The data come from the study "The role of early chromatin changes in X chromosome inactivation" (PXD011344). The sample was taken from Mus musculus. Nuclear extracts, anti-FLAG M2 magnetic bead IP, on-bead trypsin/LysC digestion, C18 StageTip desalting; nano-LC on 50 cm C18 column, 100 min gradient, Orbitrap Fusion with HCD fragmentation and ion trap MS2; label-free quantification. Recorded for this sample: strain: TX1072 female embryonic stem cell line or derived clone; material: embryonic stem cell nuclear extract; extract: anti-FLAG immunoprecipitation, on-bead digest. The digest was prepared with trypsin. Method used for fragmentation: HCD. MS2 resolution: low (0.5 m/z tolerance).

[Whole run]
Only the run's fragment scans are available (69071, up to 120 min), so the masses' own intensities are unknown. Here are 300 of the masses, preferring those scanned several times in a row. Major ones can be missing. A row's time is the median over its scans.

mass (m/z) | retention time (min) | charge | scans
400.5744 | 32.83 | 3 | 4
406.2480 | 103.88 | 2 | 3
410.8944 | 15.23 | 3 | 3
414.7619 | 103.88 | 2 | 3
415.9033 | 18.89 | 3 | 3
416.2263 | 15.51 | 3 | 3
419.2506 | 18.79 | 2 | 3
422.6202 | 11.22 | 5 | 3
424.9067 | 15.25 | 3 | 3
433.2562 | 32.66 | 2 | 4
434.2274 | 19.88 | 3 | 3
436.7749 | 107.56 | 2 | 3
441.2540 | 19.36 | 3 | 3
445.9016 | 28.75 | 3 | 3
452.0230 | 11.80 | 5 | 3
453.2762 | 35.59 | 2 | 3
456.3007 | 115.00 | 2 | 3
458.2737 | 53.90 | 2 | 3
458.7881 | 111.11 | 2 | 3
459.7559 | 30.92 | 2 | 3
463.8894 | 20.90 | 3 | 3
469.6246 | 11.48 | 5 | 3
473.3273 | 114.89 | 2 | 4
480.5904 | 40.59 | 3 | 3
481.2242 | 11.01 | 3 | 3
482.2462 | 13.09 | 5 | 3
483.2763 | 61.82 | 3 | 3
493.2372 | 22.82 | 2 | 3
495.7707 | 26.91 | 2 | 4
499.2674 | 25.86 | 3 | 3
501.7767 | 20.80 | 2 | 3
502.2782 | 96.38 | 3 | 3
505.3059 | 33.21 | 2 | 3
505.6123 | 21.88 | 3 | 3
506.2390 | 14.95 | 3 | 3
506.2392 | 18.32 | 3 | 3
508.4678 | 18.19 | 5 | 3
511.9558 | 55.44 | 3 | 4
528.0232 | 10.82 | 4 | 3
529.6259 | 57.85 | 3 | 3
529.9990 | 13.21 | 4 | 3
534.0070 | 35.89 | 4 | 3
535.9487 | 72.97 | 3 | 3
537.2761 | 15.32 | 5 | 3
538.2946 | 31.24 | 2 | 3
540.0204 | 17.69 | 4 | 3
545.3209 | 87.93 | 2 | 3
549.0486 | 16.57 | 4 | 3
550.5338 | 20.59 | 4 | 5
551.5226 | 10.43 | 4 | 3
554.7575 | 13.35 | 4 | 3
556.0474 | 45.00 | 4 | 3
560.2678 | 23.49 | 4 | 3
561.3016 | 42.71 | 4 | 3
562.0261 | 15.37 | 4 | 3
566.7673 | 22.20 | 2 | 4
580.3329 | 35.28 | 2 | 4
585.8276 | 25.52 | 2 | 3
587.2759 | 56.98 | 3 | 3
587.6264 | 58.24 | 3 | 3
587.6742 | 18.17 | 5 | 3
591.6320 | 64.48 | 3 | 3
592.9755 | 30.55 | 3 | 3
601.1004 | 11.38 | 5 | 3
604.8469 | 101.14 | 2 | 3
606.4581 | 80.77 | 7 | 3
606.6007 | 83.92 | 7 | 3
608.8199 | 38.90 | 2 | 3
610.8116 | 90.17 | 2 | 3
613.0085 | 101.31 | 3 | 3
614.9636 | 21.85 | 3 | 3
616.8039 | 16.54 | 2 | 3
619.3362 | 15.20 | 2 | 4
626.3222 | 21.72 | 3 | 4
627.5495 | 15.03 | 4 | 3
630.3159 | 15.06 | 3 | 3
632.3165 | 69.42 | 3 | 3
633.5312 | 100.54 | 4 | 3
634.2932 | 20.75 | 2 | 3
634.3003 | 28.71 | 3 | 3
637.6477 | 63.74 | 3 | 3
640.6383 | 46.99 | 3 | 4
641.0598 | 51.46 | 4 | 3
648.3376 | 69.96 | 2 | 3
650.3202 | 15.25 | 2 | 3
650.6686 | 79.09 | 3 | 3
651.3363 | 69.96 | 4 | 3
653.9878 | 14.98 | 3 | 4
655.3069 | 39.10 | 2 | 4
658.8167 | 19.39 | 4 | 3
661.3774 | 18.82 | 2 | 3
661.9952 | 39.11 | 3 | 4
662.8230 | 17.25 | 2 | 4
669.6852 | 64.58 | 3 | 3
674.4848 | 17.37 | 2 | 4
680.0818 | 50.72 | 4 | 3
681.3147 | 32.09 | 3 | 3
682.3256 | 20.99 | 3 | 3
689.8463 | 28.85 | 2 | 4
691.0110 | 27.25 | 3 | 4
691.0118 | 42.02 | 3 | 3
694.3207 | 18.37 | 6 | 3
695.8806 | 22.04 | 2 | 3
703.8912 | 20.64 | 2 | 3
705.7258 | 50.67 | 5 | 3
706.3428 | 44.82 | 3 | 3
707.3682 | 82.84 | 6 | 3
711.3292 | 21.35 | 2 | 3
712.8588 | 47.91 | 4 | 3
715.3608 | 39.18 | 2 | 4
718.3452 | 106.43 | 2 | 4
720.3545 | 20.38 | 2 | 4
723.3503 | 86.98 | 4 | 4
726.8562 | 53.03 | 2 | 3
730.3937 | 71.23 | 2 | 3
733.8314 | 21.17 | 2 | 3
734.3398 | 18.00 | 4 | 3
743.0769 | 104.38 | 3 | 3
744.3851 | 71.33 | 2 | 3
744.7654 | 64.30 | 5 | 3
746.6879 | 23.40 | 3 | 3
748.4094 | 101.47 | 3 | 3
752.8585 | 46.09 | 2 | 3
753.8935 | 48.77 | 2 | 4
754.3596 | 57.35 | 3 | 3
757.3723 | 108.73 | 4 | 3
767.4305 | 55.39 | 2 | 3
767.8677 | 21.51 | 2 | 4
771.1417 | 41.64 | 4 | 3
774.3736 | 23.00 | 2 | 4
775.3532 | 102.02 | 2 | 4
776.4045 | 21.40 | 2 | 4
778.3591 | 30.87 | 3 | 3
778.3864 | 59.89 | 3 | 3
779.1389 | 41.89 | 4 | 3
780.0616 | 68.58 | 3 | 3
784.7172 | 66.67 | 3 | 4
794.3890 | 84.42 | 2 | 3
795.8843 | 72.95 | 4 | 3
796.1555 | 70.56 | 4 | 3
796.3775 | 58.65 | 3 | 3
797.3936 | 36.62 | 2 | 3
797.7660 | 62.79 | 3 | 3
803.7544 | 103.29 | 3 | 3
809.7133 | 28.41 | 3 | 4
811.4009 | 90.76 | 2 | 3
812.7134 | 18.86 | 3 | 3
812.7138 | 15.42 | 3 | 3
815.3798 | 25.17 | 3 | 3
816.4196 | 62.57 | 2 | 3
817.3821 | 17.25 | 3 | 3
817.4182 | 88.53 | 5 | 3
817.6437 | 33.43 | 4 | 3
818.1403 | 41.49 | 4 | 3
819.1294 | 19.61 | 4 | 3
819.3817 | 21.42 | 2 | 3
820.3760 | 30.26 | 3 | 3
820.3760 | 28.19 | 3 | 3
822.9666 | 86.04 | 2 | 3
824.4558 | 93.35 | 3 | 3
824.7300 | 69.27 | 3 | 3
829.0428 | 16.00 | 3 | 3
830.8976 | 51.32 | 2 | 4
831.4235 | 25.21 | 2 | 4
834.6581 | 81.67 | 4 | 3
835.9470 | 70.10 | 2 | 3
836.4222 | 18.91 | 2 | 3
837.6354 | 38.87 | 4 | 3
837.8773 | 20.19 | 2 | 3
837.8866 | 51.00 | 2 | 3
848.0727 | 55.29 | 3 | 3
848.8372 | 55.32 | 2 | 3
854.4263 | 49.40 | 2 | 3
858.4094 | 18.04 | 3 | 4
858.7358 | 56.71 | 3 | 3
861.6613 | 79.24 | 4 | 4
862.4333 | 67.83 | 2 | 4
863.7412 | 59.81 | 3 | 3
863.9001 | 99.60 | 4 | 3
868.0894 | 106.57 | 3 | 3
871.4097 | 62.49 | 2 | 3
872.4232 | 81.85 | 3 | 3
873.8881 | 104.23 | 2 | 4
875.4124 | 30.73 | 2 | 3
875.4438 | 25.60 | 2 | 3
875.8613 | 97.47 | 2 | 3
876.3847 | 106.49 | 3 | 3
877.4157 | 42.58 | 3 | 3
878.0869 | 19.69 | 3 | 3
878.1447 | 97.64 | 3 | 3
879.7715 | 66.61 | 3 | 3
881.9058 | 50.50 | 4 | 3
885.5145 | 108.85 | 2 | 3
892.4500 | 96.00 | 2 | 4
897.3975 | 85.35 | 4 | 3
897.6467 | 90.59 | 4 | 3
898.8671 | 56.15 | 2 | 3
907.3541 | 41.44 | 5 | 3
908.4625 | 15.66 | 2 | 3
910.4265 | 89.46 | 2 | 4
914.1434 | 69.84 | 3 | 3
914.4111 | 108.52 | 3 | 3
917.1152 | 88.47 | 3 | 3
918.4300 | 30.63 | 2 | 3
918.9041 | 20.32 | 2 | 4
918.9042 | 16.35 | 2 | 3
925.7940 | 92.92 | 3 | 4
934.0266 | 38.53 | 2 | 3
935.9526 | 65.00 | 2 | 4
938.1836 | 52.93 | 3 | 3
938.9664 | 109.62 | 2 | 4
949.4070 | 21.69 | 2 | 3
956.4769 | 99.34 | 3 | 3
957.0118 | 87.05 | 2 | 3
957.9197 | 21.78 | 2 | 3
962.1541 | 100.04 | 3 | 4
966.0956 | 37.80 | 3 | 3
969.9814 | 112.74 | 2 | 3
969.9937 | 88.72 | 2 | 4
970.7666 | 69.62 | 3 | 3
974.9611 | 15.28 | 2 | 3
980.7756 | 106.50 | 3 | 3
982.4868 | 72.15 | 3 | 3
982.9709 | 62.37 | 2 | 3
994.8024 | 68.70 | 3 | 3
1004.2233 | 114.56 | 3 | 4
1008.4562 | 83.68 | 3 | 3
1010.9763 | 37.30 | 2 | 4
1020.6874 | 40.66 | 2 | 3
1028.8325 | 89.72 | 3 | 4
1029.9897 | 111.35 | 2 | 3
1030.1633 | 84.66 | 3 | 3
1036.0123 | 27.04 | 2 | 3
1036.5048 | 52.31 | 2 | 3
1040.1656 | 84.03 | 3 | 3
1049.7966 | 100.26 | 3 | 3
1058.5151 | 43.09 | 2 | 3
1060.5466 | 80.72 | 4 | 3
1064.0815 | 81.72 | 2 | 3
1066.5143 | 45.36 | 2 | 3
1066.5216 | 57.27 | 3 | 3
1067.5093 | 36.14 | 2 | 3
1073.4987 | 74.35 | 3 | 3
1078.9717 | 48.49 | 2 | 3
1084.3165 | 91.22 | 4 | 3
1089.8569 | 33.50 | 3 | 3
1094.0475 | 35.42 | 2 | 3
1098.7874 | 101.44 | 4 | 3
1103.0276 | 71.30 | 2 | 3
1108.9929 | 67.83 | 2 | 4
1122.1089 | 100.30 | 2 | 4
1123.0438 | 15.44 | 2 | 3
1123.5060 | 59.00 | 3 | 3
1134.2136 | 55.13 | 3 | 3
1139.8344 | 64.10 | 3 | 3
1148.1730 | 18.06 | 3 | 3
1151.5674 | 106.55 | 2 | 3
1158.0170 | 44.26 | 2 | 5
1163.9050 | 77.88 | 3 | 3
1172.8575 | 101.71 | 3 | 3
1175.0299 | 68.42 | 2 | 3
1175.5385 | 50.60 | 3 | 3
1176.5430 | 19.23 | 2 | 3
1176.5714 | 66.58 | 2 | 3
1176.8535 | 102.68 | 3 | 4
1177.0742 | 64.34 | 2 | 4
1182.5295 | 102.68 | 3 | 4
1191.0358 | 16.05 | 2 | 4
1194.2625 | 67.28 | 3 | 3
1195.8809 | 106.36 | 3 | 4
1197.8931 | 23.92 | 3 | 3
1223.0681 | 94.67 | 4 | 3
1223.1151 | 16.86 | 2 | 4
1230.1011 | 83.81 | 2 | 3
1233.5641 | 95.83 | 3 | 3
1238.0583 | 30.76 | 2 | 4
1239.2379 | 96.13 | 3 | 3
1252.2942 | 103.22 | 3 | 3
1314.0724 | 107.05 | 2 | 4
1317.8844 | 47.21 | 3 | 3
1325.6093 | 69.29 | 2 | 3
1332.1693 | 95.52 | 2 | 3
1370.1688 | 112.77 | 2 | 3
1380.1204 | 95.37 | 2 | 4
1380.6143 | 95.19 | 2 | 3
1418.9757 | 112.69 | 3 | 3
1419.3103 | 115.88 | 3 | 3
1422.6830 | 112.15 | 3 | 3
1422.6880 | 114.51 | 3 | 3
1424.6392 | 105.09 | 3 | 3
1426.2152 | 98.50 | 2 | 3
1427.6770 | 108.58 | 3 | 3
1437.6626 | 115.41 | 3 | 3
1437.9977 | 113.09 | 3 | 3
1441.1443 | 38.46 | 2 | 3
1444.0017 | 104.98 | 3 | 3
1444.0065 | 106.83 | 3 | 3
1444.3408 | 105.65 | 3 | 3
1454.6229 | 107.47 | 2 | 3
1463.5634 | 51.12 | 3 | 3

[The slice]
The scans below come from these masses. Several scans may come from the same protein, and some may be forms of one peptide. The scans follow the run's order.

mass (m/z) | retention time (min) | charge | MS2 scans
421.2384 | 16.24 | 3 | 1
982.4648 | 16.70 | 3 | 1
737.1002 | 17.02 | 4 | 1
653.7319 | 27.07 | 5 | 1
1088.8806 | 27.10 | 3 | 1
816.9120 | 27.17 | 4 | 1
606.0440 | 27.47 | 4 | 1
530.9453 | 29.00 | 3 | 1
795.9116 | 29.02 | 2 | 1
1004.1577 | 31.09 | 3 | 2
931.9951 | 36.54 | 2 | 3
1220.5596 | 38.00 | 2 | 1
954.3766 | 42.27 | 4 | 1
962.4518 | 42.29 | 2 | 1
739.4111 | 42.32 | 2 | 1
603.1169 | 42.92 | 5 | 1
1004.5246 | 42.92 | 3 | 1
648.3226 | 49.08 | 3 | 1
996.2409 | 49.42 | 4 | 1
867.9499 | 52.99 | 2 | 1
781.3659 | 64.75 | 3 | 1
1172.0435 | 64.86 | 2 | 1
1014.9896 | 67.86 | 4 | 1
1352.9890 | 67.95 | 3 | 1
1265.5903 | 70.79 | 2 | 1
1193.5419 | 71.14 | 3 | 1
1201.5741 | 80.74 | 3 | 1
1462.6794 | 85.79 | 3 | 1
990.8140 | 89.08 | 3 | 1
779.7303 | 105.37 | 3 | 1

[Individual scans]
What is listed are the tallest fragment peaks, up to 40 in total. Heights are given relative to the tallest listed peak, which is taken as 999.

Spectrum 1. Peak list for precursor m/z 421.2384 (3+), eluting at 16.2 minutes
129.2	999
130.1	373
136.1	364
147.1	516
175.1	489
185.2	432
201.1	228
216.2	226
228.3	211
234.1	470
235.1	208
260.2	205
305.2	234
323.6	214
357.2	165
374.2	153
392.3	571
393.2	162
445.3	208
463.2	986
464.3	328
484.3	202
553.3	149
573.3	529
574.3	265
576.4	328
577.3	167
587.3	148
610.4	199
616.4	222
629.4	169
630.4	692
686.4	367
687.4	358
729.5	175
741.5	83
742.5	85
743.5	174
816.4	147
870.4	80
Match: VKETDILASASK
Certainty: 99%
Source protein: Telomere-associated protein RIF1 (Rif1, Q6PR54)
Ion assignments:
* 129.2 = y1-H2O
* 147.1 = y1
* 216.2 = y2-H2O
* 228.3 = b2
* 234.1 = y2
* 305.2 = y3
* 357.2 = b3
* 374.2 = y4-H2O
* 392.3 = y4
* 393.2 = y4+i
* 463.2 = y5
* 464.3 = y5+i
* 573.3 = b5
* 574.3 = b5+i
* 576.4 = y6
* 577.3 = y6+i
* 686.4 = b6
* 870.4 = b8

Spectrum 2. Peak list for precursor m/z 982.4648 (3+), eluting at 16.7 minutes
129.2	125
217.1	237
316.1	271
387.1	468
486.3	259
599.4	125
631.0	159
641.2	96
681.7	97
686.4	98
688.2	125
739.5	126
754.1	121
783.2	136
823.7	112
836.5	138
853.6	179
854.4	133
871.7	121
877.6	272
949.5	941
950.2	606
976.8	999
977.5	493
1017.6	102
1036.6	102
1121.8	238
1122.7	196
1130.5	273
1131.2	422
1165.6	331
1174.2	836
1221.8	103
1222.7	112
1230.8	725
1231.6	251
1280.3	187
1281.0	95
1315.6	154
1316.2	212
Match: SEVAVLSPEKAENDDTYKDDVNHNQK
Certainty: 99%
Source protein: Mitogen-activated protein kinase kinase kinase 1 (Map3k1, P53349)
Ion assignments:
* 129.2 = y1-H2O
* 217.1 = b2
* 316.1 = b3
* 387.1 = b4
* 486.3 = b5
* 599.4 = b6
* 631.0 = y10^2
* 686.4 = b7
* 739.5 = y6
* 754.1 = y19^3
* 783.2 = y20^3
* 853.6 = y14^2
* 854.4 = y7
* 877.6 = y23^3
* 976.8 = p-H2O^3
* 1017.6 = y17^2
* 1130.5 = y19^2
* 1174.2 = y20^2
* 1221.8 = y21-H2O^2
* 1222.7 = b12-H2O
* 1230.8 = y21^2
* 1280.3 = y22^2
* 1315.6 = y23^2

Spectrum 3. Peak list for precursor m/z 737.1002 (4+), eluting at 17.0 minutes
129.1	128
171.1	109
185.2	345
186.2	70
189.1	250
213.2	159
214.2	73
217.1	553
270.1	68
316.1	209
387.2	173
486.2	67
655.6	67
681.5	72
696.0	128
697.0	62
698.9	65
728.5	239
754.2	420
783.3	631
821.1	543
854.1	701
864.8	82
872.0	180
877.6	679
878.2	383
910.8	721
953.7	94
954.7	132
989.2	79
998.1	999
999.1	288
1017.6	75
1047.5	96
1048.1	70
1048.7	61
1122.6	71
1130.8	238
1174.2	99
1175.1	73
The same neutral mass as scan 2, in a different charge state and at about the same time. Recurring here: scan 2's b3, b4, b5, y17^2, y19^2, y19^3, y20^2 and y23^3.
Match: SEVAVLSPEKAENDDTYKDDVNHNQK
Certainty: 99%
Source protein: Mitogen-activated protein kinase kinase kinase 1 (Map3k1, P53349)
Ion assignments:
* 129.1 = y1-H2O
* 189.1 = a2
* 217.1 = b2
* 316.1 = b3
* 387.2 = b4
* 486.2 = b5
* 681.5 = y11^2
* 754.2 = y19^3
* 783.3 = b8 or y20^3
* 821.1 = y21^3
* 877.6 = y23^3
* 910.8 = y24^3
* 953.7 = y16^2 or y25^3
* 989.2 = b18^2
* 1017.6 = y17^2
* 1130.8 = y19^2
* 1174.2 = y20^2

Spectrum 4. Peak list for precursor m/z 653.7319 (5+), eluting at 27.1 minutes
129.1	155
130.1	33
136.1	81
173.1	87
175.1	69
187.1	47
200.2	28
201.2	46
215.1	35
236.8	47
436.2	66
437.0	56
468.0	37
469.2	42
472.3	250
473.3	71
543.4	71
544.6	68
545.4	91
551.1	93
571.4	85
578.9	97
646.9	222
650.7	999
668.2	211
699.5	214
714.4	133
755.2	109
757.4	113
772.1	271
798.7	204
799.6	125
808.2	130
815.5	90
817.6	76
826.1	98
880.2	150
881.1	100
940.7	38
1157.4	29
Match: VRTTLKGDQSWITKHDDSEDHTIEPLSR
Certainty: 90%
Source protein: Zinc finger protein 185 (Zfp185, G5E8W8)
Ion assignments:
* 175.1 = y1
* 236.8 = y4^2
* 436.2 = b8^2
* 472.3 = y4
* 473.3 = y4+i
* 543.4 = a5
* 551.1 = y14^3
* 571.4 = b5
* 699.5 = b6
* 714.4 = y6
* 757.4 = y13^2
* 772.1 = b20^3
* 808.2 = b14^2
* 815.5 = y7
* 826.1 = y14^2
* 940.7 = y16^2
* 1157.4 = b20^2

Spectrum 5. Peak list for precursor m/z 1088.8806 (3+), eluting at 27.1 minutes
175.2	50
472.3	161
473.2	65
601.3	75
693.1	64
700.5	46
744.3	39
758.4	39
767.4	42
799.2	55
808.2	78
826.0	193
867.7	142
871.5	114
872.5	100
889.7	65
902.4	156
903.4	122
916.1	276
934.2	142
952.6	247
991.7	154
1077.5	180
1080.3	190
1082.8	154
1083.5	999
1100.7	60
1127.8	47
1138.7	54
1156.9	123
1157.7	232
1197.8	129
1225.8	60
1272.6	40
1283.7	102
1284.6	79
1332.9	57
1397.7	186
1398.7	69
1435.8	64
Same neutral mass as scan 4, in a different charge state and at about the same time. Recurring here: scan 4's b14^2, b20^2, y1, y4 and y14^2.
Match: VRTTLKGDQSWITKHDDSEDHTIEPLSR
Certainty: 90%
Source protein: Zinc finger protein 185 (Zfp185, G5E8W8)
Ion assignments:
* 175.2 = y1
* 472.3 = y4
* 473.2 = y4+i
* 601.3 = y5
* 808.2 = b14^2
* 826.0 = y14^2
* 867.7 = b15-H2O^2
* 871.5 = b8
* 934.2 = b16^2
* 952.6 = y8
* 991.7 = b17^2
* 1156.9 = b20^2
* 1197.8 = y20^2
* 1225.8 = b21^2
* 1272.6 = b11
* 1283.7 = y11
* 1284.6 = y11+i
* 1332.9 = b23^2

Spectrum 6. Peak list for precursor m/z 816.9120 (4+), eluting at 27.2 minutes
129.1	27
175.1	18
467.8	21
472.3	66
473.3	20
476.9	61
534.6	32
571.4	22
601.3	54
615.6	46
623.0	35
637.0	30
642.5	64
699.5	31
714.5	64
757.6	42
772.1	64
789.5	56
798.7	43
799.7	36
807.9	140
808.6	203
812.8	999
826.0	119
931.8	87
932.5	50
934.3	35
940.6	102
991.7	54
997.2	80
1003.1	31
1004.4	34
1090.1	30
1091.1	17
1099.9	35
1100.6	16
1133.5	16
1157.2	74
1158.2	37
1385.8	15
Same neutral mass as scan 5, at another charge and at about the same time. The peaks in common include scan 5's b14^2, b16^2, b17^2, b20^2, y1, y4, y5 and y14^2.
Match: VRTTLKGDQSWITKHDDSEDHTIEPLSR
Certainty: 99%
Source protein: Zinc finger protein 185 (Zfp185, G5E8W8)
Ion assignments:
* 175.1 = y1
* 472.3 = y4
* 473.3 = y4+i
* 476.9 = y8^2
* 534.6 = y9^2
* 571.4 = b5
* 601.3 = y5
* 637.0 = b11^2
* 642.5 = y11^2
* 699.5 = b6
* 714.5 = y6
* 757.6 = y13^2
* 807.9 = b14^2
* 812.8 = p-H2O^4
* 826.0 = y14^2
* 934.3 = b16^2
* 940.6 = y16^2
* 991.7 = b17^2
* 997.2 = y17^2
* 1090.1 = y18^2
* 1099.9 = b19^2
* 1157.2 = b20^2
* 1385.8 = b12

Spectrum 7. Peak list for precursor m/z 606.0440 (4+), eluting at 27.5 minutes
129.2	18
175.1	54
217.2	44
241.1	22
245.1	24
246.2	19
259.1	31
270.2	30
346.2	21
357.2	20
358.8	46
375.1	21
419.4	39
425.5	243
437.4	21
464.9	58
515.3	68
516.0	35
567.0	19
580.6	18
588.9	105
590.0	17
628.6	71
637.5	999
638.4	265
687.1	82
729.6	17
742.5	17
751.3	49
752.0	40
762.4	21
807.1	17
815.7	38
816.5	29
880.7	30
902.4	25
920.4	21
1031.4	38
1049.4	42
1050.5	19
Match: SSISGTEEEEVPFTPDEQKRR
Certainty: 99%
Source protein: Zinc finger protein 185 (Zfp185, G5E8W8)
Ion assignments:
* 270.2 = b3-H2O
* 358.8 = y5^2
* 375.1 = b4
* 425.5 = y10^3
* 464.9 = y7^2
* 588.9 = y9^2
* 637.5 = y10^2
* 687.1 = y11^2
* 751.3 = y12^2
* 880.7 = y14^2
* 902.4 = b9-H2O
* 920.4 = b9
* 1031.4 = b10-H2O
* 1049.4 = b10
* 1050.5 = b10+i

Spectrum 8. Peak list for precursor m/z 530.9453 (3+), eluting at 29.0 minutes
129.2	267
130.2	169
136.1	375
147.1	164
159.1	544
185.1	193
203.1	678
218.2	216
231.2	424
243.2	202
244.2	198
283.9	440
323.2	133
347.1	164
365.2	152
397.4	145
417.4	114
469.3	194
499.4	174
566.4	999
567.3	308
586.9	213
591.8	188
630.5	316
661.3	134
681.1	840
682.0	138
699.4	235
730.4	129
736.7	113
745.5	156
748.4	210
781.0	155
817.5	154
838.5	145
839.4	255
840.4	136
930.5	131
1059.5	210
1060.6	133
Match: TETSIELNKLDEAK
Certainty: 99%
Source protein: Telomere-associated protein RIF1 (Rif1, Q6PR54)
Ion assignments:
* 129.2 = y1-H2O
* 147.1 = y1
* 203.1 = a2
* 218.2 = y2
* 231.2 = b2
* 347.1 = y3
* 586.9 = y10^2
* 630.5 = y11^2
* 661.3 = b6
* 681.1 = y12^2
* 745.5 = y13^2
* 817.5 = y7
* 930.5 = y8
* 1059.5 = y9
* 1060.6 = y9+i

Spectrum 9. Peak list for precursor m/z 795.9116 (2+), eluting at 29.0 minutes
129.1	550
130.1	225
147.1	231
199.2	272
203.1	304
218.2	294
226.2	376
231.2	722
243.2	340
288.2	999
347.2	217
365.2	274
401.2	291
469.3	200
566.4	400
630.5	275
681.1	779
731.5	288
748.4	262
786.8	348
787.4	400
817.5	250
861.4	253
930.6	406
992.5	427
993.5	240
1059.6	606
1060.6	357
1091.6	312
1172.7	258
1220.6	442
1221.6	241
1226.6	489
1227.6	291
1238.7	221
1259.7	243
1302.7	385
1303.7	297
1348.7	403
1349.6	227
Same neutral mass as scan 8, in a different charge state and at about the same time. The peaks in common include scan 8's y1, y2, y3, y7, y8, y9, y11^2 and y12^2.
Match: TETSIELNKLDEAK
Certainty: 99%
Source protein: Telomere-associated protein RIF1 (Rif1, Q6PR54)
Ion assignments:
* 129.1 = y1-H2O
* 147.1 = y1
* 203.1 = a2
* 218.2 = y2
* 231.2 = b2
* 347.2 = y3
* 401.2 = b4-H2O
* 630.5 = y11^2
* 681.1 = y12^2
* 786.8 = p-H2O^2
* 817.5 = y7
* 930.6 = y8
* 1059.6 = y9
* 1060.6 = y9+i
* 1172.7 = y10
* 1226.6 = b11-H2O
* 1259.7 = y11

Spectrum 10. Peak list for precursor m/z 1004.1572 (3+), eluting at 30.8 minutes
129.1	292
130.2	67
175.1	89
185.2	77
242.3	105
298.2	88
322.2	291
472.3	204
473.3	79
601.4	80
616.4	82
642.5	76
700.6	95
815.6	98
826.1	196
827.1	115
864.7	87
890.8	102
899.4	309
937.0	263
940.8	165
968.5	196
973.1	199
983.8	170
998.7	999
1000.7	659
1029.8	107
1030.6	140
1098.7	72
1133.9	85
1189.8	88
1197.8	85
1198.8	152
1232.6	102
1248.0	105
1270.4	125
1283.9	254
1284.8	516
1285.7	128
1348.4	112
Match: TTLKGDQ(deam)SWITKHDDSEDHTIEPLSR
Certainty: 25%
Other possibilities: TTLKGDQSWITKHDDSEDHTIEPLSR isolated at M+1 (prob. 15%); other (prob. 60%)
Source protein: Zinc finger protein 185 (Zfp185, G5E8W8), if the peptide is right
Ion assignments for the first candidate:
* 175.1 = y1
* 185.2 = b2-H2O
* 298.2 = b3-H2O
* 472.3 = y4
* 473.3 = y4+i
* 601.4 = y5
* 616.4 = b6
* 642.5 = y11^2
* 815.6 = y7
* 826.1 = y14^2
* 864.7 = b15^2
* 937.0 = y24^3
* 940.8 = y16^2
* 1000.7 = b9-H2O
* 1029.8 = b18^2
* 1098.7 = b19^2
* 1133.9 = y19^2
* 1232.6 = b11
* 1270.4 = b22^2
* 1283.9 = y11 or y22^2
* 1348.4 = y23^2

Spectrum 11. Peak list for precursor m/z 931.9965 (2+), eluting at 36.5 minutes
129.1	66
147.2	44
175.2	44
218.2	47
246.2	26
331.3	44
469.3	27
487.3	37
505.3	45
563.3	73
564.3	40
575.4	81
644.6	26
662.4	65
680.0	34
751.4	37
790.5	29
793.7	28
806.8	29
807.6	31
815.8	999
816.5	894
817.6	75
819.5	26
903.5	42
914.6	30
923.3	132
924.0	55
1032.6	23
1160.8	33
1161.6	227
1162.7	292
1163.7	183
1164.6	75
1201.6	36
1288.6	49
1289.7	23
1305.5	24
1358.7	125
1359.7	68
Match: KTTSSPTQELQSPFLAK
Certainty: 99%
Source protein: Zinc finger protein 185 (Zfp185, G5E8W8)
Ion assignments:
* 129.1 = y1-H2O
* 147.2 = y1
* 218.2 = y2
* 487.3 = b5-H2O
* 505.3 = b5
* 575.4 = y5
* 662.4 = y6
* 680.0 = y12^2
* 790.5 = y7
* 903.5 = y8
* 923.3 = p-H2O^2
* 1032.6 = y9
* 1160.8 = y10
* 1201.6 = b11
* 1288.6 = b12
* 1289.7 = b12+i
* 1358.7 = y12
* 1359.7 = y12+i

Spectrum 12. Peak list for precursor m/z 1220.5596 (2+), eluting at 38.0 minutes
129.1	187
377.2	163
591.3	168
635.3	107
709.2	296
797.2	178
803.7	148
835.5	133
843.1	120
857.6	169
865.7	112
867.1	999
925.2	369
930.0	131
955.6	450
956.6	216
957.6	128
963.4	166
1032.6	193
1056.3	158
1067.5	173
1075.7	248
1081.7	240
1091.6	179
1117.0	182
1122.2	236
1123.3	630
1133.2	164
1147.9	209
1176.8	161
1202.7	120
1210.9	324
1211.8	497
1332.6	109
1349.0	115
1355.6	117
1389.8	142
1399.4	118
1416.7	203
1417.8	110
Match: SSDSVDIEEQEEKKAEEEVMK isolated at M+1
Certainty: 99%
Source protein: Telomere-associated protein RIF1 (Rif1, Q6PR54)
Ion assignments:
* 129.1 = y1-H2O
* 377.2 = b4 or y3
* 591.3 = b6
* 635.3 = y5
* 835.5 = y7
* 925.2 = y15^2
* 963.4 = y8
* 1075.7 = y18^2
* 1081.7 = b19^2
* 1091.6 = y9
* 1133.2 = y19^2
* 1176.8 = y20^2
* 1210.9 = p-H2O^2
* 1332.6 = y11-NH3

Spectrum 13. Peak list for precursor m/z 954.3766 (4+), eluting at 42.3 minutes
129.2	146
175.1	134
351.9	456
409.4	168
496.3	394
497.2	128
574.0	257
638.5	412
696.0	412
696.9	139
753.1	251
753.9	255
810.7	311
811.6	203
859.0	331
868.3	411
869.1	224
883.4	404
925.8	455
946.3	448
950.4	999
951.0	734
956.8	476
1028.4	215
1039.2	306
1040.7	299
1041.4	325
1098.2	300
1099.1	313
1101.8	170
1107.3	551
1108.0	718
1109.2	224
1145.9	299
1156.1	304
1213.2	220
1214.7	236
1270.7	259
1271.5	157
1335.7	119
Match: SHRDPFFGGMTRDDDDDDDDDDEAEEDRGAWGR
Certainty: 99%
Source protein: HCLS1-associated protein X-1 (Hax1, O35387)
Ion assignments:
* 175.1 = y1
* 351.9 = y6^2
* 409.4 = y7^2
* 496.3 = b4
* 497.2 = b4+i
* 574.0 = y10^2
* 638.5 = y11^2
* 753.1 = b13^2
* 810.7 = b14^2 or y14^2
* 868.3 = b15^2 or y15^2
* 925.8 = y16^2 or b16^2
* 946.3 = y8
* 1040.7 = b18^2
* 1098.2 = b19^2
* 1107.3 = y29^3
* 1156.1 = y20^2
* 1213.2 = b21^2
* 1270.7 = b22^2

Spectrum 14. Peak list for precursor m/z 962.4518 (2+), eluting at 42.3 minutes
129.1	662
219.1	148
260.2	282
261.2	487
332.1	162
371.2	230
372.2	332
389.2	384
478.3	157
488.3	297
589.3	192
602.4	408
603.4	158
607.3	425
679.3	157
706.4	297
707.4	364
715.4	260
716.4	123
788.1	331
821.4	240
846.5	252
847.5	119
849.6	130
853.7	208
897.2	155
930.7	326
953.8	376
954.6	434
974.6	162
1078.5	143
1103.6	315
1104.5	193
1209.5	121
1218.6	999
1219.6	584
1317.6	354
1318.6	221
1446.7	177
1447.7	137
Match: MSMKEVDEQMLNVQNK
Certainty: 99%
Source protein: Tubulin beta-5 chain (Tubb5, P99024) (or a close relative)
Ion assignments:
* 129.1 = y1-H2O
* 219.1 = b2
* 261.2 = y2
* 332.1 = b3-H2O
* 371.2 = y3-H2O
* 372.2 = y3-NH3
* 389.2 = y3
* 478.3 = b4
* 488.3 = y4
* 589.3 = b5-H2O
* 602.4 = y5
* 603.4 = y5+i
* 607.3 = b5
* 706.4 = b6
* 715.4 = y6
* 716.4 = y6+i
* 788.1 = y13^2
* 821.4 = b7
* 846.5 = y7
* 847.5 = y7+i
* 853.7 = y14^2
* 897.2 = y15^2
* 953.8 = p-H2O^2
* 974.6 = y8
* 1078.5 = b9
* 1103.6 = y9
* 1104.5 = y9+i
* 1209.5 = b10
* 1218.6 = y10
* 1219.6 = y10+i
* 1317.6 = y11
* 1318.6 = y11+i
* 1446.7 = y12
* 1447.7 = y12+i

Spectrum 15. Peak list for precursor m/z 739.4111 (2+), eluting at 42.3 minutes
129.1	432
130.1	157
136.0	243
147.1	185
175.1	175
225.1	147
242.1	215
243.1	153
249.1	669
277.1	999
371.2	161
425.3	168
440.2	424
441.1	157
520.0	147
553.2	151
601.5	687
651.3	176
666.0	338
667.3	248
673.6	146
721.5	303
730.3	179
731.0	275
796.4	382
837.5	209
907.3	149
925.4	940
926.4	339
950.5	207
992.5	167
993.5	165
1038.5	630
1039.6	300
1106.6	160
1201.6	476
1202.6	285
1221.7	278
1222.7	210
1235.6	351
Match: KQSALLWNATFAK
Certainty: 90%
Source protein: Telomere-associated protein RIF1 (Rif1, Q6PR54)
Ion assignments:
* 129.1 = y1-H2O
* 147.1 = y1
* 651.3 = y6
* 730.3 = p-H2O^2
* 837.5 = y7
* 950.5 = y8
* 1221.7 = y11
* 1222.7 = y11+i

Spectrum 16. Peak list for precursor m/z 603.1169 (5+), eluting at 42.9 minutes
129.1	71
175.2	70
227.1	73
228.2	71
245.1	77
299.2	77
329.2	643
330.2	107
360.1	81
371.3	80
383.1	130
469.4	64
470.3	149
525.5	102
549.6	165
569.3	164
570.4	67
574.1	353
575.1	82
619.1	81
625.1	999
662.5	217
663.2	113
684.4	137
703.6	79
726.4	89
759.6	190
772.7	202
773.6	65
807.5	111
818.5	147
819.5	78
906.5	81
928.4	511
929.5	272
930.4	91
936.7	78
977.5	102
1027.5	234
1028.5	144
Match: RVDVVDEDVLPEKNQEPPALARPDPGR
Certainty: 99%
Source protein: Zinc finger protein 185 (Zfp185, G5E8W8)
Ion assignments:
* 175.2 = y1
* 329.2 = y3
* 371.3 = b3
* 470.3 = b4
* 525.5 = y10^2
* 549.6 = y15^3
* 569.3 = b5
* 570.4 = b5+i
* 574.1 = y11^2
* 625.1 = y17^3
* 662.5 = y18^3
* 684.4 = b6
* 759.6 = y14^2
* 772.7 = b21^3
* 928.4 = b8
* 929.5 = b8+i
* 936.7 = y17^2
* 1027.5 = b9
* 1028.5 = b9+i

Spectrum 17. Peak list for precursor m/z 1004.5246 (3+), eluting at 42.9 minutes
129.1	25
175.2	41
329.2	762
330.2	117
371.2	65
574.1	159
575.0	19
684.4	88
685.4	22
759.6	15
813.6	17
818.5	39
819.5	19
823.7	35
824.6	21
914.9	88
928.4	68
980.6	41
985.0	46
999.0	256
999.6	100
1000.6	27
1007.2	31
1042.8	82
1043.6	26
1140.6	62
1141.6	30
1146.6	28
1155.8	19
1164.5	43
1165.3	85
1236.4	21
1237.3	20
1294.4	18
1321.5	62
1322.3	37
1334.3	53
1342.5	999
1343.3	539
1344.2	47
Same neutral mass as scan 16, at another charge and at about the same time. Recurring here: that scan's b3, b6, b8, y1 and y3.
Match: RVDVVDEDVLPEKNQEPPALARPDPGR
Certainty: 90%
Source protein: Zinc finger protein 185 (Zfp185, G5E8W8)
Ion assignments:
* 129.1 = a1
* 175.2 = y1
* 329.2 = y3
* 371.2 = b3
* 684.4 = b6
* 685.4 = b6+i
* 823.7 = y15^2
* 928.4 = b8
* 999.0 = p-H2O^3
* 999.6 = a9
* 1042.8 = y19^2
* 1140.6 = b10
* 1141.6 = b10+i
* 1146.6 = y11
* 1164.5 = y21^2
* 1236.4 = b22^2
* 1321.5 = y24^2
* 1342.5 = b24^2

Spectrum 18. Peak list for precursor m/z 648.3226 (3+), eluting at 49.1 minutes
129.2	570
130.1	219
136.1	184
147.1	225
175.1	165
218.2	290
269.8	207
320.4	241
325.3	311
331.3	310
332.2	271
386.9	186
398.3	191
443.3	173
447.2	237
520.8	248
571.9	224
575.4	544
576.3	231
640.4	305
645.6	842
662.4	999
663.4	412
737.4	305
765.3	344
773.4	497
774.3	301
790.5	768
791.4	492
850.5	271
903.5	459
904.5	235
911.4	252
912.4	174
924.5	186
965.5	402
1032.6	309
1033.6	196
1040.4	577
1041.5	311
Compared with scan 11, the neutral mass is about 79.97 Da heavier. The peaks in common include scan 11's y1, y2, y5, y6, y7, y8 and y9.
Match: KTTSS(ph)PTQELQSPFLAK
Certainty: 70%
Other possibilities: KTTS(ph)SPTQELQSPFLAK (prob. 15%); KTT(ph)SSPTQELQSPFLAK (prob. 5%)
Source protein: Zinc finger protein 185 (Zfp185, G5E8W8)
Ion assignments for the first candidate:
* 129.2 = y1-H2O
* 147.1 = y1
* 218.2 = y2
* 331.3 = y3
* 443.3 = y8-H2O^2
* 447.2 = b8-H2O^2
* 520.8 = b9^2
* 571.9 = y10-H2O^2
* 575.4 = y5
* 576.3 = y5+i
* 662.4 = y6
* 663.4 = y6+i
* 765.3 = b7-H2O
* 773.4 = y7-NH3
* 774.3 = y7-NH3+i
* 790.5 = y7
* 791.4 = y7+i
* 903.5 = y8
* 904.5 = y8+i
* 911.4 = b8
* 912.4 = b8+i
* 1032.6 = y9
* 1033.6 = y9+i
* 1040.4 = b9
* 1041.5 = b9+i

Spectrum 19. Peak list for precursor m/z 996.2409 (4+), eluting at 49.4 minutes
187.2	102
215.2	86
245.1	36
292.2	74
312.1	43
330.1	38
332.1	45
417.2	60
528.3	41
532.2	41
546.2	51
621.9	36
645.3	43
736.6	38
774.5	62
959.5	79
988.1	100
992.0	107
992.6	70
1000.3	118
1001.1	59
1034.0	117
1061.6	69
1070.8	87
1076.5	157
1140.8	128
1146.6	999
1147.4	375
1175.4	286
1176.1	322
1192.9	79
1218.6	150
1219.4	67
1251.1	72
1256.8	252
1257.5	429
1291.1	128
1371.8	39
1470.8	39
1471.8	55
Match: LTDESPIQENLTEKGNTLPERTSGEPSVNAEIDQNR
Certainty: 90%
Source protein: Telomere-associated protein RIF1 (Rif1, Q6PR54)
Ion assignments:
* 187.2 = a2
* 215.2 = b2
* 312.1 = b3-H2O
* 330.1 = b3
* 417.2 = y3
* 528.3 = b5-H2O
* 532.2 = y4
* 546.2 = b5
* 621.9 = y11^2
* 645.3 = y5
* 774.5 = y6
* 959.5 = y8
* 992.0 = p-H2O^4
* 992.6 = b18^2
* 1000.3 = y18^2
* 1076.5 = y29^3
* 1146.6 = y31^3
* 1175.4 = y32^3 or b21-NH3^2
* 1192.9 = y22^2
* 1218.6 = y33^3
* 1256.8 = y23^2 or y34^3
* 1470.8 = b13

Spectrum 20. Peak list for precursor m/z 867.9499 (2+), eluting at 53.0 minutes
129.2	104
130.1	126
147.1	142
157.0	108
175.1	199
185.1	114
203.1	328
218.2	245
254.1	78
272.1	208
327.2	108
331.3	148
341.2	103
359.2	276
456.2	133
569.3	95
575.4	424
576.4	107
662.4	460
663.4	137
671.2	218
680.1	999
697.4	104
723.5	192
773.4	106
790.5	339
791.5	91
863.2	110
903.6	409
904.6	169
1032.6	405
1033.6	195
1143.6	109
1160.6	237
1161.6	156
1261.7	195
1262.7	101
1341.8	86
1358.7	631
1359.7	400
Against scan 11, this peptide measures about 128.09 Da lighter. The peaks in common include scan 11's y2, y5, y6, y7, y8, y9, y12 and y12^2.
Match: TTSSPTQELQSPFLAK
Certainty: 99%
Source protein: Zinc finger protein 185 (Zfp185, G5E8W8)
Ion assignments:
* 129.2 = y1-H2O
* 130.1 = y1-NH3
* 147.1 = y1
* 175.1 = a2
* 185.1 = b2-H2O
* 203.1 = b2
* 218.2 = y2
* 272.1 = b3-H2O
* 331.3 = y3
* 359.2 = b4-H2O
* 456.2 = b5-H2O
* 575.4 = y5
* 576.4 = y5+i
* 662.4 = y6
* 663.4 = y6+i
* 680.1 = y12^2
* 723.5 = y13^2
* 773.4 = y7-NH3
* 790.5 = y7
* 791.5 = y7+i
* 903.6 = y8
* 904.6 = y8+i
* 1032.6 = y9
* 1033.6 = y9+i
* 1143.6 = y10-NH3 or b11-NH3
* 1160.6 = b11 or y10
* 1261.7 = y11
* 1262.7 = y11+i
* 1341.8 = y12-NH3
* 1358.7 = y12
* 1359.7 = y12+i

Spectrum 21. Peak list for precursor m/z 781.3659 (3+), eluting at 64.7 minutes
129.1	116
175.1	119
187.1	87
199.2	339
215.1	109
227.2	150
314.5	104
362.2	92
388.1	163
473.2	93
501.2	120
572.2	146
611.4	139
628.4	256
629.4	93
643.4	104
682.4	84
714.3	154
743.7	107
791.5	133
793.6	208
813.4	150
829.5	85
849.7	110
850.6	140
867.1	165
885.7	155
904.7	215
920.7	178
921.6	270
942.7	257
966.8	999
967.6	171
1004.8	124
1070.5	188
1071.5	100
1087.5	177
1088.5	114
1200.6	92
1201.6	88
Match: LSGNEATVGNDTLQEVCFTSEK
Certainty: 90%
Source protein: Telomere-associated protein RIF1 (Rif1, Q6PR54)
Ion assignments:
* 129.1 = y1-H2O
* 473.2 = a5
* 501.2 = b5
* 572.2 = b6
* 611.4 = y5
* 714.3 = y6
* 813.4 = y7
* 829.5 = b9
* 921.6 = y17^2
* 1070.5 = y9

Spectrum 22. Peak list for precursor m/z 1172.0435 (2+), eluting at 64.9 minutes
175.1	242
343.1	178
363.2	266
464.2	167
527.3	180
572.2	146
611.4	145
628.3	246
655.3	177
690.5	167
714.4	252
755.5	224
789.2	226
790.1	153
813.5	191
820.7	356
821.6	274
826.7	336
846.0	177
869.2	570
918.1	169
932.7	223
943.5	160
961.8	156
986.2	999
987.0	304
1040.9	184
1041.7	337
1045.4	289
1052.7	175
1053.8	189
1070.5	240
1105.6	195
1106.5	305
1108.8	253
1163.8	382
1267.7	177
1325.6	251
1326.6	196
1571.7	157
Match: LSGNEATVGNDTLQEVCFTSEK isolated at M+1
Certainty: 75%
Other possibilities: LSGNEATVGN(deam)DTLQEVCFTSEK (prob. 15%); other (prob. 10%)
Source protein: Telomere-associated protein RIF1 (Rif1, Q6PR54)
Ion assignments for the first candidate:
* 363.2 = y3
* 464.2 = y4
* 572.2 = b6
* 611.4 = y5
* 655.3 = b7-H2O
* 714.4 = y6
* 755.5 = b8-NH3
* 813.5 = y7
* 826.7 = y15-H2O^2
* 943.5 = b10
* 986.2 = y18^2
* 1070.5 = y9
* 1267.7 = y11-NH3

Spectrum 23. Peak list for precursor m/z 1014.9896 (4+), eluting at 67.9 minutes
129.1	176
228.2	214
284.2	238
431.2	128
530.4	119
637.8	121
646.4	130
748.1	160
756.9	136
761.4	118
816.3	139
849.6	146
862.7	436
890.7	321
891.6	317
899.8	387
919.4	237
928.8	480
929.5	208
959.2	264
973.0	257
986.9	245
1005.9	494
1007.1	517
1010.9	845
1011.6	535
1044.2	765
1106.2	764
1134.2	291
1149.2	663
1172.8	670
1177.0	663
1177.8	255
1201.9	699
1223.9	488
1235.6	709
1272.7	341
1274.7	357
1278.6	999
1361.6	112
Match: GILFVKEYMNTSEVSSGKPVSSHCDSPSSIEDSLDLAK
Certainty: 90%
Source protein: Zinc finger protein 185 (Zfp185, G5E8W8)
Ion assignments:
* 129.1 = y1-H2O
* 284.2 = b3
* 431.2 = b4
* 530.4 = b5
* 646.4 = y6
* 748.1 = b13-H2O^2
* 756.9 = b13^2
* 761.4 = y7
* 816.3 = y24^3
* 890.7 = y8
* 899.8 = b25^3
* 928.8 = b26^3
* 1010.9 = p-H2O^4
* 1044.2 = y20^2
* 1134.2 = y32^3
* 1177.0 = y33^3
* 1223.9 = y24^2
* 1274.7 = y12
* 1361.6 = y13

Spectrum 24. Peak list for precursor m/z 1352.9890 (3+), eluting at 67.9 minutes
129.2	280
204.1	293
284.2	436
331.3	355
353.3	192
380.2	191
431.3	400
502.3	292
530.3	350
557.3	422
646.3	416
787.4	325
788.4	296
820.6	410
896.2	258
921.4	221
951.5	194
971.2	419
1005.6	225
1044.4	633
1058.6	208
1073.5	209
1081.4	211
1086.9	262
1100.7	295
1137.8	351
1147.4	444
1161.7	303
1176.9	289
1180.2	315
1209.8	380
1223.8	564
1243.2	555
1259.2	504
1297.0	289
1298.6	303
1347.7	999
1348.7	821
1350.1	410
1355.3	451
The same neutral mass as scan 23, at another charge and at about the same time. Recurring here: that scan's b3, b4, b5, y6, y20^2, y24^2 and y33^3.
Match: GILFVKEYMNTSEVSSGKPVSSHCDSPSSIEDSLDLAK
Certainty: 90%
Source protein: Zinc finger protein 185 (Zfp185, G5E8W8)
Ion assignments:
* 129.2 = y1-H2O
* 284.2 = b3
* 331.3 = y3
* 431.3 = b4
* 502.3 = y9^2 or a5
* 530.3 = b5
* 646.3 = y6
* 787.4 = b7
* 921.4 = y27^3
* 1044.4 = y20^2
* 1073.5 = y10-NH3
* 1176.9 = y33^3
* 1180.2 = y23^2
* 1209.8 = y34^3
* 1223.8 = y24^2
* 1243.2 = b35^3

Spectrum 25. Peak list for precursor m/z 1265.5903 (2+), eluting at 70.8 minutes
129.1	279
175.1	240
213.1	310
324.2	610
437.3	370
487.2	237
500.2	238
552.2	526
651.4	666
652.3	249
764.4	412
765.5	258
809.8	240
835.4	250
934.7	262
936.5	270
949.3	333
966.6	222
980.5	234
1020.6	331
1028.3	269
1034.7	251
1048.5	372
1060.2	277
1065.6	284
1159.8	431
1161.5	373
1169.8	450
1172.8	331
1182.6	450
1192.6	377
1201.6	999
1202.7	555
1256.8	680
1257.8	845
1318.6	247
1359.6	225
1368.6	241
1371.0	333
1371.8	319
Match: VSHIDVITAEMAKDFVEDDTTHG
Certainty: 90%
Source protein: Structural maintenance of chromosomes protein 3 (Smc3, Q9CW03)
Ion assignments:
* 213.1 = y2
* 324.2 = b3
* 437.3 = b4
* 552.2 = b5
* 651.4 = b6
* 652.3 = b6+i
* 764.4 = b7
* 765.5 = b7+i
* 936.5 = b9
* 1065.6 = b10
* 1159.8 = b21^2
* 1172.8 = y21^2
* 1256.8 = p-H2O^2

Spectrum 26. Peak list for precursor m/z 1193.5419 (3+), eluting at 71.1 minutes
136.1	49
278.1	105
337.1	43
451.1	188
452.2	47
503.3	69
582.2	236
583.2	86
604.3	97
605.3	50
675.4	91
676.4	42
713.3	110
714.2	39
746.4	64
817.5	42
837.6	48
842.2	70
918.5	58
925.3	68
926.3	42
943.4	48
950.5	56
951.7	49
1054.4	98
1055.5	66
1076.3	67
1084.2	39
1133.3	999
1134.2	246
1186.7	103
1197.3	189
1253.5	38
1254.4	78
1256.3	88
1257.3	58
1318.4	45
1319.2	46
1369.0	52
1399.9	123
Match: (carb)-MYNMMETELKPPGPQQASGGGGGGGNATAAATGGNQK
Certainty: 35%
Other possibilities: other (prob. 65%)
Source protein: SRY (sex determining region Y)-box 2 (Sox2, Q60I23), if the peptide is right
Ion assignments:
* 136.1 = imm(Y)
* 452.2 = b3
* 503.3 = y5
* 604.3 = y6
* 605.3 = y6+i
* 675.4 = y7
* 676.4 = y7+i
* 746.4 = y8
* 817.5 = y9
* 918.5 = y10
* 1133.3 = y27^2
* 1197.3 = y28^2
* 1253.5 = y29^2
* 1318.4 = y30^2
* 1369.0 = y31^2

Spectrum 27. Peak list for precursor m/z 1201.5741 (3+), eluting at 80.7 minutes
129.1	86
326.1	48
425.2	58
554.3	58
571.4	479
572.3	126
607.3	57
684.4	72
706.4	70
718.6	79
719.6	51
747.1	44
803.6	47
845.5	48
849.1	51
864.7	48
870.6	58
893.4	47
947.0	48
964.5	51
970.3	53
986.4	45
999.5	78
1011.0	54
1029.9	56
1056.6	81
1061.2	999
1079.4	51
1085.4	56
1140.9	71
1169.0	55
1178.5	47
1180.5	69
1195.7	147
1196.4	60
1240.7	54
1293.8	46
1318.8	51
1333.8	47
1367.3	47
Match: MSMKEVDEQ(deam)MLNVQNKNSSYFVEWIPNNVK
Certainty: 30%
Other possibilities: MSMKEVDEQMLNVQNKN(deam)SSYFVEWIPNNVK (prob. 15%); MSMKEVDEQMLNVQN(deam)KNSSYFVEWIPNNVK (prob. 15%); MSMKEVDEQMLNVQ(deam)NKNSSYFVEWIPNNVK (prob. 10%); other (prob. 30%)
Source protein: Tubulin beta-5 chain (Tubb5, P99024) (or a close relative), if the peptide is right
Ion assignments for the first candidate:
* 129.1 = y1-H2O
* 554.3 = y5-NH3
* 571.4 = y5
* 572.3 = y5+i
* 607.3 = b5
* 684.4 = y6
* 706.4 = b6
* 849.1 = y14^2
* 870.6 = y7
* 970.3 = y16^2
* 1011.0 = b17^2
* 1079.4 = b9
* 1140.9 = y19^2
* 1195.7 = p-H2O^3
* 1293.8 = b22-H2O^2
* 1367.3 = b23^2

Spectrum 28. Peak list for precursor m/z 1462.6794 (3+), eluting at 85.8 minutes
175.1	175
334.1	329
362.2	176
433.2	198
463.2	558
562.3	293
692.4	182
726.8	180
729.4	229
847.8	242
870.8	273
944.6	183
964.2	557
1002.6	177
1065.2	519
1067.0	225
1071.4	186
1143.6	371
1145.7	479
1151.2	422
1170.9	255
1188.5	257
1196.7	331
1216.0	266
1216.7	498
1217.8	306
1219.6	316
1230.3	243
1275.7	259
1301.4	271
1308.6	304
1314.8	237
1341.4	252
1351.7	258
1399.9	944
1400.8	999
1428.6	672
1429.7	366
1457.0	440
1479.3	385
Match: FWEVISDEHGIDPTGTYHGDSDLQLDRISVYYNEATGGK isolated at M+1
Certainty: 40%
Other possibilities: other (prob. 60%)
Source protein: Tubulin beta-5 chain (Tubb5, P99024), if the peptide is right
Ion assignments:
* 334.1 = b2
* 362.2 = y4
* 433.2 = y5
* 463.2 = b3
* 562.3 = y6 or b4
* 729.4 = y13^2
* 964.2 = y17^2
* 1002.6 = y9
* 1065.2 = y19^2
* 1071.4 = b19^2
* 1143.6 = b9
* 1151.2 = y21^2
* 1188.5 = y11
* 1219.6 = y22^2
* 1230.3 = b22^2
* 1275.7 = y35^3 or b33^3
* 1301.4 = y23^2
* 1308.6 = y36^3
* 1351.7 = y24^2
* 1428.6 = b12
* 1429.7 = b12+i
* 1479.3 = y27^2

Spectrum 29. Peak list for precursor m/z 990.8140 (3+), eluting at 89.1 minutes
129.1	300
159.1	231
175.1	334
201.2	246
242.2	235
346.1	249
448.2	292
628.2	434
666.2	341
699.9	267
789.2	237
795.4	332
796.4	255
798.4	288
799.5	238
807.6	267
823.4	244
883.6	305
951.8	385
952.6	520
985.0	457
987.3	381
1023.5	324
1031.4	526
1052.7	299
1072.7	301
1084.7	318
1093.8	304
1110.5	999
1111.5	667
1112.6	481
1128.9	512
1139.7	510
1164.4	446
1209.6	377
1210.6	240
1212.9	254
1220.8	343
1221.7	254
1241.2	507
Match: SEEALIGRLDVNTQSFVSDIEMSSGER isolated at M+1
Certainty: 98%
Source protein: Telomere-associated protein RIF1 (Rif1, Q6PR54)
Ion assignments:
* 175.1 = y1
* 346.1 = b3
* 448.2 = y4
* 666.2 = y6
* 699.9 = b13^2
* 795.4 = y7
* 798.4 = b15-H2O^2
* 807.6 = b15^2
* 1023.5 = y9
* 1031.4 = b19^2
* 1110.5 = y10
* 1111.5 = y10+i
* 1164.4 = y21^2
* 1209.6 = y11
* 1210.6 = y11+i
* 1220.8 = y22^2

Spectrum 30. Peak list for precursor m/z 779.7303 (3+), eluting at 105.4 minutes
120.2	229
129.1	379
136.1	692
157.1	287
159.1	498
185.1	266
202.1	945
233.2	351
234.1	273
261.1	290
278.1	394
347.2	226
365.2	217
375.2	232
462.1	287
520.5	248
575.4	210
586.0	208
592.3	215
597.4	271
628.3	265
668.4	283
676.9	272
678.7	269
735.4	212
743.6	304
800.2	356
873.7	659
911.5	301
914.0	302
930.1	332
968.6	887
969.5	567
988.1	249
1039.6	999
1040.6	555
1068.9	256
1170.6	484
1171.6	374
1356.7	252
Match: SNYNLFIEWMAGGSVAHLLSK
Certainty: 99%
Source protein: Mitogen-activated protein kinase kinase kinase 1 (Map3k1, P53349)
Ion assignments:
* 120.2 = imm(F)
* 129.1 = y1-H2O
* 136.1 = imm(Y)
* 159.1 = imm(W)
* 185.1 = b2-NH3
* 202.1 = b2
* 234.1 = y2
* 347.2 = y3
* 365.2 = b3
* 462.1 = b4-NH3
* 520.5 = y11^2
* 586.0 = y12^2
* 592.3 = b5
* 597.4 = y5
* 668.4 = y6
* 678.7 = y13^2
* 743.6 = y14^2
* 800.2 = y15^2
* 873.7 = y16^2
* 911.5 = y9
* 930.1 = y17^2
* 968.6 = y10
* 969.5 = y10+i
* 1039.6 = y11
* 1040.6 = y11+i
* 1068.9 = y19^2
* 1170.6 = y12
* 1171.6 = y12+i
* 1356.7 = y13

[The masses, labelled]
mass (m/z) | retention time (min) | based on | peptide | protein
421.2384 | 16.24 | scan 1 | VKETDILASASK | Rif1
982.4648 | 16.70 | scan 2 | SEVAVLSPEKAENDDTYKDDVNHNQK | Map3k1
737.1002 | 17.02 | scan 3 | SEVAVLSPEKAENDDTYKDDVNHNQK | Map3k1
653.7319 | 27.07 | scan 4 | VRTTLKGDQSWITKHDDSEDHTIEPLSR | Zfp185
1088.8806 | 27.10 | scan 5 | VRTTLKGDQSWITKHDDSEDHTIEPLSR | Zfp185
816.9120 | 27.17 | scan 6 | VRTTLKGDQSWITKHDDSEDHTIEPLSR | Zfp185
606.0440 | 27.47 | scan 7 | SSISGTEEEEVPFTPDEQKRR | Zfp185
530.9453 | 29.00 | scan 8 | TETSIELNKLDEAK | Rif1
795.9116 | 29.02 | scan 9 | TETSIELNKLDEAK | Rif1
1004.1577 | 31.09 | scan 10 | TTLKGDQ(deam)SWITKHDDSEDHTIEPLSR (only a guess) | Zfp185, if the peptide is right
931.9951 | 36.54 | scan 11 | KTTSSPTQELQSPFLAK | Zfp185
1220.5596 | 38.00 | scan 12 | SSDSVDIEEQEEKKAEEEVMK isolated at M+1 | Rif1
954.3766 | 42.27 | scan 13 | SHRDPFFGGMTRDDDDDDDDDDEAEEDRGAWGR | Hax1
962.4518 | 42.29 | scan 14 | MSMKEVDEQMLNVQNK | Tubb5 (or a close relative)
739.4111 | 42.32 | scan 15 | KQSALLWNATFAK | Rif1
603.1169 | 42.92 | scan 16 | RVDVVDEDVLPEKNQEPPALARPDPGR | Zfp185
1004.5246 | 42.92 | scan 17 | RVDVVDEDVLPEKNQEPPALARPDPGR | Zfp185
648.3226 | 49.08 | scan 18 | KTTSS(ph)PTQELQSPFLAK (site uncertain) | Zfp185
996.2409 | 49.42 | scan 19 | LTDESPIQENLTEKGNTLPERTSGEPSVNAEIDQNR | Rif1
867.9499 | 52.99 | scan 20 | TTSSPTQELQSPFLAK | Zfp185
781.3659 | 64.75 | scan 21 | LSGNEATVGNDTLQEVCFTSEK | Rif1
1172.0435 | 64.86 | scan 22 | LSGNEATVGNDTLQEVCFTSEK isolated at M+1 (modification uncertain) | Rif1
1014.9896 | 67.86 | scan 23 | GILFVKEYMNTSEVSSGKPVSSHCDSPSSIEDSLDLAK | Zfp185
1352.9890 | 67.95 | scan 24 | GILFVKEYMNTSEVSSGKPVSSHCDSPSSIEDSLDLAK | Zfp185
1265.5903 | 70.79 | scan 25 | VSHIDVITAEMAKDFVEDDTTHG | Smc3
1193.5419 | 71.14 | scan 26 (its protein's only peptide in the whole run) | (carb)-MYNMMETELKPPGPQQASGGGGGGGNATAAATGGNQK (only a guess) | Sox2, if the peptide is right (rests on one peptide)
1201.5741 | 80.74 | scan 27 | MSMKEVDEQ(deam)MLNVQNKNSSYFVEWIPNNVK (only a guess) | Tubb5 (or a close relative), if the peptide is right
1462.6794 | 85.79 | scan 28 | FWEVISDEHGIDPTGTYHGDSDLQLDRISVYYNEATGGK isolated at M+1 (only a guess) | Tubb5, if the peptide is right
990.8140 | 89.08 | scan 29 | SEEALIGRLDVNTQSFVSDIEMSSGER isolated at M+1 | Rif1
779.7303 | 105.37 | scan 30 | SNYNLFIEWMAGGSVAHLLSK | Map3k1

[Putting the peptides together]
- Scans 1, 8, 9, 12, 15, 19, 21, 22 and 29: 7 peptides of Telomere-associated protein RIF1 (Rif1, Q6PR54). These scans cover residues 926-938, 1453-1488, 1562-1582, 1991-2029 and 2035-2070 of its 2419 residues.
- Scans 2, 3 and 30: 2 peptides of Mitogen-activated protein kinase kinase kinase 1 (Map3k1, P53349). These scans cover residues 1132-1157 and 1298-1318 of its 1493 residues.
- Scans 4, 5, 6, 7, 11, 16, 17, 18, 20, 23 and 24: 6 peptides of Zinc finger protein 185 (Zfp185, G5E8W8). These scans cover residues 31-58, 151-171, 196-239 and 372-409 of its 486 residues. Scan 10 may belong here too.